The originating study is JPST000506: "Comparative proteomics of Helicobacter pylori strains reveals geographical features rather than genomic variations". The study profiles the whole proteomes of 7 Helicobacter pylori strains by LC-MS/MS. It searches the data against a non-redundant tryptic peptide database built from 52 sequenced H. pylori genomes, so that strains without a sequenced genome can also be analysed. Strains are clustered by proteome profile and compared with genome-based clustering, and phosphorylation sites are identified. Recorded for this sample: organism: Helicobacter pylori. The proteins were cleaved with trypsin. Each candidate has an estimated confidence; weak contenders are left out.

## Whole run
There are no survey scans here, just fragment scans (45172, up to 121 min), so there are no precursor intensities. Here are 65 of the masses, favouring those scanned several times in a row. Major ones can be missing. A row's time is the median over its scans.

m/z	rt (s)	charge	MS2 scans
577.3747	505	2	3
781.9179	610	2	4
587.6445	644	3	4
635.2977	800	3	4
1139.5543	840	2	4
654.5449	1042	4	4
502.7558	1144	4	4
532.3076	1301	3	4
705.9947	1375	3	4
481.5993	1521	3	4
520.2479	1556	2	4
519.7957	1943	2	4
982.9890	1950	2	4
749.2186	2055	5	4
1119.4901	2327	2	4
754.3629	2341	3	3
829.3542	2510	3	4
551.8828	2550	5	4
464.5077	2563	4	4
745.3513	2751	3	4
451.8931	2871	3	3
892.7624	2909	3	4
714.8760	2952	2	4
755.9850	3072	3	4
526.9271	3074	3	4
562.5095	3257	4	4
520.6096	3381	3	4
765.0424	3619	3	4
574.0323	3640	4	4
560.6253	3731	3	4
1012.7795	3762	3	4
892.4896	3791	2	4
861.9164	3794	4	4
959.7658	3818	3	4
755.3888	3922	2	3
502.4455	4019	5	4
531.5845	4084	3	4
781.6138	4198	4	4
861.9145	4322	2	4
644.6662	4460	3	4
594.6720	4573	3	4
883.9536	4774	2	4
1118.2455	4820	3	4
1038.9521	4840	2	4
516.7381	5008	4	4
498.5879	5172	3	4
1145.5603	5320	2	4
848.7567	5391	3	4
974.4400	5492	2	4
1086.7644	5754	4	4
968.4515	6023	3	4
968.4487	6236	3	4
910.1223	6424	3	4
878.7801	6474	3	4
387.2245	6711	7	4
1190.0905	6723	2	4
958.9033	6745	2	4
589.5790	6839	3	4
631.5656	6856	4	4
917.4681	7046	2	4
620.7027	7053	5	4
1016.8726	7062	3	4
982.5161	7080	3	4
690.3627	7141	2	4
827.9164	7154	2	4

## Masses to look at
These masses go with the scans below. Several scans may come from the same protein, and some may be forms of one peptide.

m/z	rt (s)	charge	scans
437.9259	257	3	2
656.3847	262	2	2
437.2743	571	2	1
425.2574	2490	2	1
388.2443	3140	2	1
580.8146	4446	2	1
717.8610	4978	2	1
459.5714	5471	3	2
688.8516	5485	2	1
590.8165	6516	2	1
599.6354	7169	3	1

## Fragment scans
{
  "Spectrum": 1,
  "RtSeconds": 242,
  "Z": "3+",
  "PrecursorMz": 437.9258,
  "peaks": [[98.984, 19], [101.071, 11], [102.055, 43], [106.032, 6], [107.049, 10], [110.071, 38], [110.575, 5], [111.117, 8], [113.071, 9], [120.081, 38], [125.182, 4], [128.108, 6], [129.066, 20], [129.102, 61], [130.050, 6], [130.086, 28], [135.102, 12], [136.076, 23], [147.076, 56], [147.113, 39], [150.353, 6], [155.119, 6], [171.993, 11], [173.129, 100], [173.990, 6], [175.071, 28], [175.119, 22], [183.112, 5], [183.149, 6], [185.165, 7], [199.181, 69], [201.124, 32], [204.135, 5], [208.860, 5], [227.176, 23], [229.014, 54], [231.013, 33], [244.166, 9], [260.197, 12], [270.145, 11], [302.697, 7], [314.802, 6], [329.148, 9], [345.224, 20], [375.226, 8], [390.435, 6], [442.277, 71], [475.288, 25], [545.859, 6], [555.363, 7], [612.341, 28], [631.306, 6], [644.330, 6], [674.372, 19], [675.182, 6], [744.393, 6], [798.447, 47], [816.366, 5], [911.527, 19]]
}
Fragment assignments: 101.071 is imm. Q; 110.071 is imm. H; 129.102 is y1-H2O; 130.086 is y1-NH3; 147.076 is a2; 147.113 is y1; 175.071 is b2; 260.197 is y2; 270.145 is b3-H2O; 475.288 is y4; 612.341 is y5; 798.447 is y7; 911.527 is y8
Possible identities:
* SSLILSVHSQIK (prob. 99%)
From: a variant or close relative of Uncharacterized protein (F7218_07385, A0A7K1P208)

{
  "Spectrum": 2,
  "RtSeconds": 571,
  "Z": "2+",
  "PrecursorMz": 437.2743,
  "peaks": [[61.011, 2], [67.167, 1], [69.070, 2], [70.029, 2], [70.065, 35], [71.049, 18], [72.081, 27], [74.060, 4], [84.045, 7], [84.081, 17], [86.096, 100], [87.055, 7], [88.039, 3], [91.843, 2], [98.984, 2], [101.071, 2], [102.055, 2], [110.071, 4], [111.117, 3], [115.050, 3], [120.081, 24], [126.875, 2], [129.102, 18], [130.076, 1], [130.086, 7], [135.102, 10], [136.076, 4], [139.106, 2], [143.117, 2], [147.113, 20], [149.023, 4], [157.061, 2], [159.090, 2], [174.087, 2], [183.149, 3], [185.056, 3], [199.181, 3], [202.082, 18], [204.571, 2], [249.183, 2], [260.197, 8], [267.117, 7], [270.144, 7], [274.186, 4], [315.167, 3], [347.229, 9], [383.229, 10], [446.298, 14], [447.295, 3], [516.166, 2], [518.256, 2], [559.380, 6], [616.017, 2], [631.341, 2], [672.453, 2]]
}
Fragment assignments: 72.081 is imm. V; 84.081 is imm. K-NH3; 86.096 is imm. L/I; 87.055 is imm. N; 129.102 is y1-H2O; 130.086 is y1-NH3; 147.113 is y1; 174.087 is a2; 185.056 is b2-NH3; 202.082 is b2; 260.197 is y2; 315.167 is b3; 347.229 is y3; 446.298 is y4; 559.380 is y5
Possible identities:
* SNLIVSLK (prob. 50%)
* SNLLVSLK (prob. 50%)
Mass alone cannot separate the I and L versions.
From: Outer membrane beta-barrel protein HofE (BIZ48_03925, A0A1Q9J9M3)

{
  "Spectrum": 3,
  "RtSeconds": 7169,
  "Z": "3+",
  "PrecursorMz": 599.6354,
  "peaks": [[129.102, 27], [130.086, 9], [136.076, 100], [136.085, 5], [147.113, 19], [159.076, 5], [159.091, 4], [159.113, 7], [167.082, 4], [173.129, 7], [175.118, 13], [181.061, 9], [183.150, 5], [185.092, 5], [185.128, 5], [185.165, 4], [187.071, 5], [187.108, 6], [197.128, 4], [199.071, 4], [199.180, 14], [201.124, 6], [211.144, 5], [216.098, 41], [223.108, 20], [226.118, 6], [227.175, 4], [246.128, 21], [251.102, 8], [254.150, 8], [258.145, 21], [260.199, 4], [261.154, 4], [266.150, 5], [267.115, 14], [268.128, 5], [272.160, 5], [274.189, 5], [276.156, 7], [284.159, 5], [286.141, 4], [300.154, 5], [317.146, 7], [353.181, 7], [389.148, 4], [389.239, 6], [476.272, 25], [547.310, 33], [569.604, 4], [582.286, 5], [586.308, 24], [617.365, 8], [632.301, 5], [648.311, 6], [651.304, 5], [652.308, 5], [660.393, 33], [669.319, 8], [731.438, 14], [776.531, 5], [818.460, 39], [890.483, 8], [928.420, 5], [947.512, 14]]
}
Fragment assignments: 129.102 is y1-H2O; 130.086 is y1-NH3; 136.076 is imm. Y; 147.113 is y1; 159.076 is internal SA; 159.113 is internal SV-CO; 167.082 is internal PS-H2O; 173.129 is internal SL-CO; 185.092 is internal PS; 185.128 is internal AL; 187.108 is internal SV; 199.071 is b2-NH3; 201.124 is internal SL; 216.098 is b2; 223.108 is internal SY-CO; 251.102 is internal SY; 254.150 is internal SAL-H2O; 258.145 is y2-H2O; 266.150 is internal PSV-H2O; 268.128 is internal TPS-H2O; 272.160 is internal SAL; 276.156 is y2; 284.159 is internal PSV; 286.141 is internal TPS; 317.146 is b3; 389.239 is y3; 476.272 is y4; 547.310 is y5; 582.286 is b6-H2O; 660.393 is y6; 669.319 is b7-H2O; 731.438 is y7; 818.460 is y8; 947.512 is y9
Possible identities:
* SQTPSVSYESALASLEK (prob. 99%)
From: Uncharacterized protein (F7218_07385, A0A7K1P208)

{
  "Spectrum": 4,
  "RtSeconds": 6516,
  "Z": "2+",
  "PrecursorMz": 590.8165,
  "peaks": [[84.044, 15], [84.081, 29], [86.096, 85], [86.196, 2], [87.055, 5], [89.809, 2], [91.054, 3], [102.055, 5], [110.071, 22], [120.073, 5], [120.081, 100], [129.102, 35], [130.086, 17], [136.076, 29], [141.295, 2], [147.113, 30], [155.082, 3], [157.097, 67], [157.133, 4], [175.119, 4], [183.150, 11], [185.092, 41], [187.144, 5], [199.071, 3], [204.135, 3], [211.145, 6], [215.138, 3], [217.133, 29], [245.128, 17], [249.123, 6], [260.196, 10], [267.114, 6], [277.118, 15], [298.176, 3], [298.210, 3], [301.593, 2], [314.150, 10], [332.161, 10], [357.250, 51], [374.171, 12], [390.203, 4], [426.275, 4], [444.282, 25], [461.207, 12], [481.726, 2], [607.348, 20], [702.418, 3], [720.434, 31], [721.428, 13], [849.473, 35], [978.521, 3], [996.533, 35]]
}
Fragment assignments: 84.044 is imm. E-H2O; 84.081 is imm. K-NH3; 86.096 is imm. L/I; 102.055 is imm. E; 120.081 is imm. F; 129.102 is y1-H2O; 130.086 is y1-NH3; 136.076 is imm. Y; 147.113 is y1; 157.097 is a2; 183.150 is internal PL-CO; 185.092 is b2; 211.145 is internal PL; 217.133 is internal PF-CO; 245.128 is internal PF; 249.123 is internal FE-CO; 260.196 is y2; 277.118 is internal FE; 298.176 is internal SPL; 314.150 is b3-H2O; 332.161 is b3; 357.250 is y3; 374.171 is internal PFE; 390.203 is internal FEL; 426.275 is y4-H2O; 444.282 is y4; 461.207 is b4; 607.348 is y5; 702.418 is y6-H2O; 720.434 is y6; 849.473 is y7; 978.521 is y8-H2O; 996.533 is y8
Possible identities:
* SPFELYSPLK (prob. 99%)
From: Epoxyqueuosine reductase QueH (queH, O24926)

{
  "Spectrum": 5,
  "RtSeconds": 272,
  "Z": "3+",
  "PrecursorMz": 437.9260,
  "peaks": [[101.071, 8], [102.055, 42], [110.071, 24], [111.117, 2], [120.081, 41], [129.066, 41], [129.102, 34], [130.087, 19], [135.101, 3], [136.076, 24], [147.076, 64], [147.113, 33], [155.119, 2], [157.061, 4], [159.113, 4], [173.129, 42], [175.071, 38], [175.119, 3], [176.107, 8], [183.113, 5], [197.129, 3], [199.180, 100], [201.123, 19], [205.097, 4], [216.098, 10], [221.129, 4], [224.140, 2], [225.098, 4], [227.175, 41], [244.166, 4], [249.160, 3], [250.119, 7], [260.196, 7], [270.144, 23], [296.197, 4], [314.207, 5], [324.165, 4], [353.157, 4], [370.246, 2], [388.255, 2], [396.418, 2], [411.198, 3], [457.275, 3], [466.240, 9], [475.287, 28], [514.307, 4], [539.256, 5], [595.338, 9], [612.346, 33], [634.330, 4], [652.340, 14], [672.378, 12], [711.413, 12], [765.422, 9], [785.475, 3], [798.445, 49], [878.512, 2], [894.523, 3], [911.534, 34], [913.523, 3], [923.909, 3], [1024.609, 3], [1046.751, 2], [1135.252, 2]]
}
Same precursor as scan 1. Recurring here: scan 1's b2, y1, y2, y4, y5, y7 and y8.
Fragment assignments: 101.071 is imm. Q; 110.071 is imm. H; 129.102 is y1-H2O; 130.087 is y1-NH3; 147.076 is a2; 147.113 is y1; 157.061 is b2-H2O; 175.071 is b2; 260.196 is y2; 270.144 is b3-H2O; 296.197 is internal SLI-H2O; 314.207 is internal SLI; 324.165 is internal SVH; 353.157 is internal HSQ; 370.246 is y3-H2O; 388.255 is y3; 411.198 is internal SVHS; 457.275 is y4-H2O; 466.240 is internal HSQI; 475.287 is y4; 612.346 is y5; 711.413 is y6; 798.445 is y7; 911.534 is y8; 1024.609 is y9
Possible identities:
* SSLILSVHSQIK (prob. 99%)
From: a variant or close relative of Uncharacterized protein (F7218_07385, A0A7K1P208)

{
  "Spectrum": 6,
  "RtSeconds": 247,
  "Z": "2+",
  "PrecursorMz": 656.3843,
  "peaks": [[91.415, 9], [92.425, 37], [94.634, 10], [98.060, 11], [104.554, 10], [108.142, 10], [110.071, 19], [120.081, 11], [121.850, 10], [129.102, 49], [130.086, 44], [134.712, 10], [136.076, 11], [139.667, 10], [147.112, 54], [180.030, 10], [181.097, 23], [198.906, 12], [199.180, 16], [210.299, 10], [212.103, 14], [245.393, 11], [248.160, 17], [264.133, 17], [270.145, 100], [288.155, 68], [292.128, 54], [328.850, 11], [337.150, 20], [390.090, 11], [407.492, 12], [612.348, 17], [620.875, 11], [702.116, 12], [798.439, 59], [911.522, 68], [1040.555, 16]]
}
Same neutral mass as scan 1, in a different charge state and at about the same time. Recurring here: that scan's y1, y5, y7 and y8.
Fragment assignments: 110.071 is imm. H; 129.102 is y1-H2O; 130.086 is y1-NH3; 147.112 is y1; 270.145 is b3-H2O; 288.155 is b3; 612.348 is y5; 798.439 is y7; 911.522 is y8
Possible identities:
* SSLILSVHSQIK (prob. 90%)
From: a variant or close relative of Uncharacterized protein (F7218_07385, A0A7K1P208)

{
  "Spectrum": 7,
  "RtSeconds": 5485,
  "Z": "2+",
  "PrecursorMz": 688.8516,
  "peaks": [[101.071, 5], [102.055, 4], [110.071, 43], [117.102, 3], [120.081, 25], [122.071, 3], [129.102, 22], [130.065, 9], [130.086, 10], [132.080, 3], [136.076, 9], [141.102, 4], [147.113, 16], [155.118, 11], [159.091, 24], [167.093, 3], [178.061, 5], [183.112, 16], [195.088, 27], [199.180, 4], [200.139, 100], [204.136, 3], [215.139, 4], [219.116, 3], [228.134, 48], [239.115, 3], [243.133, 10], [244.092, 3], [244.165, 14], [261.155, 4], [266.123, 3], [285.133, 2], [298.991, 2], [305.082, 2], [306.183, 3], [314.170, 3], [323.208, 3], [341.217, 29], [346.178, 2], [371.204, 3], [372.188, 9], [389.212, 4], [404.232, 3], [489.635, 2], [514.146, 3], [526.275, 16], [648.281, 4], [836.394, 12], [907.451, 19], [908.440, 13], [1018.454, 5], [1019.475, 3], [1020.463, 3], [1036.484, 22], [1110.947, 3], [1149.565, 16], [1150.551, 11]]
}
Fragment assignments: 101.071 is imm. Q; 102.055 is imm. E; 110.071 is imm. H; 120.081 is imm. F; 129.102 is y1-H2O; 130.086 is y1-NH3; 136.076 is imm. Y; 147.113 is y1; 200.139 is a2; 215.139 is internal LE-CO; 228.134 is b2; 243.133 is internal LE; 261.155 is y2; 266.123 is internal HQ; 314.170 is internal LEA; 323.208 is b3-H2O; 341.217 is b3; 371.204 is y3-H2O; 372.188 is y3-NH3; 389.212 is y3; 526.275 is y4; 836.394 is y6; 1036.484 is y8; 1149.565 is y9
Possible identities:
* NLLEAFYHQNK (prob. 99%)
From: Uncharacterized protein (F7218_07385, A0A7K1P208)

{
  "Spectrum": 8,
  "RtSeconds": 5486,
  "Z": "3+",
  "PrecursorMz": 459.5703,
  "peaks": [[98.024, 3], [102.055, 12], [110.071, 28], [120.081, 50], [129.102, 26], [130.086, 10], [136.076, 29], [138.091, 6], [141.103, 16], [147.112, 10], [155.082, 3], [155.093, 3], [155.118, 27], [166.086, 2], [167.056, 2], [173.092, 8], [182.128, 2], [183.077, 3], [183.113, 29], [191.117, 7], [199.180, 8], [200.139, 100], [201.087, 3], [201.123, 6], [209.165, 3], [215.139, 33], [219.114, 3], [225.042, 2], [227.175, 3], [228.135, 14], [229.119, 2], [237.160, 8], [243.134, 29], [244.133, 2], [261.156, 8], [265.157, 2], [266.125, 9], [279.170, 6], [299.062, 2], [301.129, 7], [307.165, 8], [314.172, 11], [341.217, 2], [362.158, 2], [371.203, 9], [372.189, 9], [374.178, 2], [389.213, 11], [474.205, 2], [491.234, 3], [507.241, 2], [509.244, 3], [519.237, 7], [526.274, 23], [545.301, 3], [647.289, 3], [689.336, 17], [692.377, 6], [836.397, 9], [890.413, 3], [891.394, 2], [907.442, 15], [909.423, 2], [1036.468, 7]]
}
The same neutral mass as scan 7, in a different charge state and at about the same time. Shared peaks include scan 7's b2, b3, y1, y2, y3, y4, y6 and y8.
Fragment assignments: 102.055 is imm. E; 110.071 is imm. H; 120.081 is imm. F; 129.102 is y1-H2O; 130.086 is y1-NH3; 136.076 is imm. Y; 147.112 is y1; 173.092 is internal EA-CO; 183.077 is internal EA-H2O; 191.117 is internal AF-CO; 199.180 is internal LL-CO; 200.139 is a2; 201.087 is internal EA; 215.139 is internal LE-CO; 219.114 is internal AF; 227.175 is internal LL; 228.135 is b2; 243.134 is internal LE; 244.133 is y2-NH3; 261.156 is y2; 266.125 is internal HQ; 301.129 is internal YH; 314.172 is internal LEA; 341.217 is b3; 371.203 is y3-H2O; 372.189 is y3-NH3; 389.213 is y3; 509.244 is y4-NH3; 519.237 is internal AFYH; 526.274 is y4; 689.336 is y5; 836.397 is y6; 890.413 is y7-NH3; 907.442 is y7; 1036.468 is y8
Possible identities:
* NLLEAFYHQNK (prob. 99%)
From: Uncharacterized protein (F7218_07385, A0A7K1P208)

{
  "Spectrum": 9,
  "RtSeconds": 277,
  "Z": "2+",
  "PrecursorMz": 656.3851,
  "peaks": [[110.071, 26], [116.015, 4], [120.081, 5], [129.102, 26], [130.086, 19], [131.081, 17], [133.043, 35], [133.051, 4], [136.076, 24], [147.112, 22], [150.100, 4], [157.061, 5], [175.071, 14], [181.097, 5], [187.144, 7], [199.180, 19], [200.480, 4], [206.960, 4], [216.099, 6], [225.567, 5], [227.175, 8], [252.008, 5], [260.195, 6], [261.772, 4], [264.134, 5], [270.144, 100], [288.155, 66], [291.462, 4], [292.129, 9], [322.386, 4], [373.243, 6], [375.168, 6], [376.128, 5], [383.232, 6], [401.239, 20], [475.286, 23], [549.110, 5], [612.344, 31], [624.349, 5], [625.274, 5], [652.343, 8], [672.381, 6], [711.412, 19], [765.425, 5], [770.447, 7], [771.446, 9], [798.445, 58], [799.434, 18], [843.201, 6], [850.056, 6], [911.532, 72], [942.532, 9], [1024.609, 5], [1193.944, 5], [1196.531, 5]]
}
Same neutral mass as scan 1, in a different charge state. The peaks in common include scan 1's b2, y1, y2, y4, y5, y7 and y8.
Fragment assignments: 110.071 is imm. H; 129.102 is y1-H2O; 130.086 is y1-NH3; 147.112 is y1; 157.061 is b2-H2O; 175.071 is b2; 199.180 is internal LI-CO; 216.099 is internal SQ; 227.175 is internal LI; 260.195 is y2; 270.144 is b3-H2O; 288.155 is b3; 373.243 is a4; 383.232 is b4-H2O; 401.239 is b4; 475.286 is y4; 612.344 is y5; 711.412 is y6; 798.445 is y7; 911.532 is y8; 1024.609 is y9
Possible identities:
* SSLILSVHSQIK (prob. 99%)
From: a variant or close relative of Uncharacterized protein (F7218_07385, A0A7K1P208)

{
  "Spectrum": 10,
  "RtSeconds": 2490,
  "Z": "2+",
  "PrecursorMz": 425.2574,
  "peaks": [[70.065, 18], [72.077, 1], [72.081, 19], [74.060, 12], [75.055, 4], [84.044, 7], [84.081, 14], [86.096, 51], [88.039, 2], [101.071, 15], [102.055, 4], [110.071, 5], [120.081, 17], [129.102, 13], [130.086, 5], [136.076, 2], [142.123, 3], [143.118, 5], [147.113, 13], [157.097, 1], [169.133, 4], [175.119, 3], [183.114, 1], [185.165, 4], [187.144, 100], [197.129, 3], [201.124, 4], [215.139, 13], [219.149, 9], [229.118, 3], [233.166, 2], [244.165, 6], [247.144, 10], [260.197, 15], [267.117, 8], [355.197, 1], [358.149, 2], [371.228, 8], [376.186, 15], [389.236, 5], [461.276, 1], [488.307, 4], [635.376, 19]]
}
Fragment assignments: 72.081 is imm. V; 74.060 is a1; 84.044 is imm. E-H2O; 84.081 is imm. K-NH3; 86.096 is imm. L/I; 102.055 is imm. E; 120.081 is imm. F; 129.102 is y1-H2O; 130.086 is y1-NH3; 147.113 is y1; 187.144 is a2; 197.129 is b2-H2O; 201.124 is internal VE-CO; 215.139 is b2; 219.149 is internal FV-CO; 229.118 is internal VE; 247.144 is internal FV; 260.197 is y2; 371.228 is y3-H2O; 376.186 is internal FVE; 389.236 is y3; 461.276 is b4; 488.307 is y4; 635.376 is y5
Possible identities:
* TLFVEIK (prob. 99%)
From: Epoxyqueuosine reductase QueH (queH, O24926)

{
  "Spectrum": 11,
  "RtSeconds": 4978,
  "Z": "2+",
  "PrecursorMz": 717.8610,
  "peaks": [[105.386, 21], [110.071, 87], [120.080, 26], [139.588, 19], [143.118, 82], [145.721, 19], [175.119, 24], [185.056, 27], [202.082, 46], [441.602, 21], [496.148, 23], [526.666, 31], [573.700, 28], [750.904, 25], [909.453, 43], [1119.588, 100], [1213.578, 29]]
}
Fragment assignments: 175.119 is y1; 185.056 is b2-NH3; 202.082 is b2; 909.453 is y7; 1119.588 is y9
Possible identities:
* NSNPLNC(cam)YILAR (prob. 90%)
From: a variant or close relative of Epoxyqueuosine reductase QueH (queH, O24926)

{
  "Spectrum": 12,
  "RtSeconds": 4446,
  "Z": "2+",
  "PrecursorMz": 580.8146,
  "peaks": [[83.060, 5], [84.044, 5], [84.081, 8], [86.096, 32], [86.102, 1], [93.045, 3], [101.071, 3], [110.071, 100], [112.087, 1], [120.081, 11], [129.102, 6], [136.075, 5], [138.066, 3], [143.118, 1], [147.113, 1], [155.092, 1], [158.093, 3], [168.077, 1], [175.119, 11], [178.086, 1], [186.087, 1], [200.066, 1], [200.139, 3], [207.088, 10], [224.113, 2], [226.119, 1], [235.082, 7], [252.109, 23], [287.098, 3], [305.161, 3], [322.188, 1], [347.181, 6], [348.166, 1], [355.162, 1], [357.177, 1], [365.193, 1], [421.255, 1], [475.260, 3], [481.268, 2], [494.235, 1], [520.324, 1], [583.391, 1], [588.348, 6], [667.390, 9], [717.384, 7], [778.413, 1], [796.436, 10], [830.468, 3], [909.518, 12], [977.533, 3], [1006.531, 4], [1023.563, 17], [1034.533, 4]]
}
Fragment assignments: 84.044 is imm. E-H2O; 86.096 is imm. L/I; 110.071 is imm. H; 112.087 is imm. R-NH3; 120.081 is imm. F; 158.093 is y1-NH3; 175.119 is y1; 224.113 is a2; 235.082 is b2-NH3; 252.109 is b2; 305.161 is y2-NH3; 322.188 is y2; 347.181 is b3-H2O; 348.166 is b3-NH3; 357.177 is internal NLE; 365.193 is b3; 421.255 is y3; 494.235 is b4; 520.324 is y4; 667.390 is y5; 796.436 is y6; 909.518 is y7; 1006.531 is y8-NH3; 1023.563 is y8
Possible identities:
* HNLEFVVFR (prob. 99%)
From: Epoxyqueuosine reductase QueH (queH, O24926)

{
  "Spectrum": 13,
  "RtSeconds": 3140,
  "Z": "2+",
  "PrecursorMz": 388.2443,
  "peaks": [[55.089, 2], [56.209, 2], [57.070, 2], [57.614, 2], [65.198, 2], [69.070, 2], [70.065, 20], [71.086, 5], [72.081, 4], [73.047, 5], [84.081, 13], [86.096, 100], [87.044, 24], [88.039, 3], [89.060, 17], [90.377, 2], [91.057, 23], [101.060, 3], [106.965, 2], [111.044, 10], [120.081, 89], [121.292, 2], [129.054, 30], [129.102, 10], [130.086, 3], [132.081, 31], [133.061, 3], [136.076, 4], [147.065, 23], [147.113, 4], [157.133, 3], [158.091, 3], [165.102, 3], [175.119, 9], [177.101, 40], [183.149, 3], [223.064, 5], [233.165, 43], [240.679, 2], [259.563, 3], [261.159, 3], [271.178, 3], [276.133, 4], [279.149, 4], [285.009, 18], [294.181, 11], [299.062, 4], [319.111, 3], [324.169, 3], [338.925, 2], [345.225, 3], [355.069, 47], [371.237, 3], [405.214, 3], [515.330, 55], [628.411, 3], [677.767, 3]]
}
Fragment assignments: 86.096 is imm. L/I; 120.081 is imm. F; 158.091 is y1-NH3; 175.119 is y1; 233.165 is a2; 261.159 is b2; 271.178 is y2-NH3; 345.225 is y3; 515.330 is y5; 628.411 is y6
Possible identities:
* FIGLGLR (prob. 45%)
* something else (prob. 55%)
From: Outer membrane beta-barrel protein HofE (BIZ48_03925, A0A1Q9J9M3), if the peptide is right

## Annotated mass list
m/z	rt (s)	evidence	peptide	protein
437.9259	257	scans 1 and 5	SSLILSVHSQIK	a variant or close relative of Uncharacterized protein (A0A7K1P208)
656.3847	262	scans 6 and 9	SSLILSVHSQIK	a variant or close relative of Uncharacterized protein (A0A7K1P208)
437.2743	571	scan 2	SNLIVSLK (I or L uncertain)	Outer membrane beta-barrel protein HofE (A0A1Q9J9M3)
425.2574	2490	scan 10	TLFVEIK	queH
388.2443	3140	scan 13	FIGLGLR (only a guess)	Outer membrane beta-barrel protein HofE (A0A1Q9J9M3), if the peptide is right
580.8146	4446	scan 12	HNLEFVVFR	queH
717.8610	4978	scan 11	NSNPLNC(cam)YILAR	a variant or close relative of queH
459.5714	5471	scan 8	NLLEAFYHQNK	Uncharacterized protein (A0A7K1P208)
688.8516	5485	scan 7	NLLEAFYHQNK	Uncharacterized protein (A0A7K1P208)
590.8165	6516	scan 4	SPFELYSPLK	queH
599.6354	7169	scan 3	SQTPSVSYESALASLEK	Uncharacterized protein (A0A7K1P208)

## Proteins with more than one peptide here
- Scans 1, 3, 5, 6, 7, 8 and 9: 3 peptides of Uncharacterized protein (F7218_07385, A0A7K1P208) or of its close relatives.
- Scans 4, 10, 11 and 12: 4 peptides of Epoxyqueuosine reductase QueH (queH, O24926) or of its close relatives.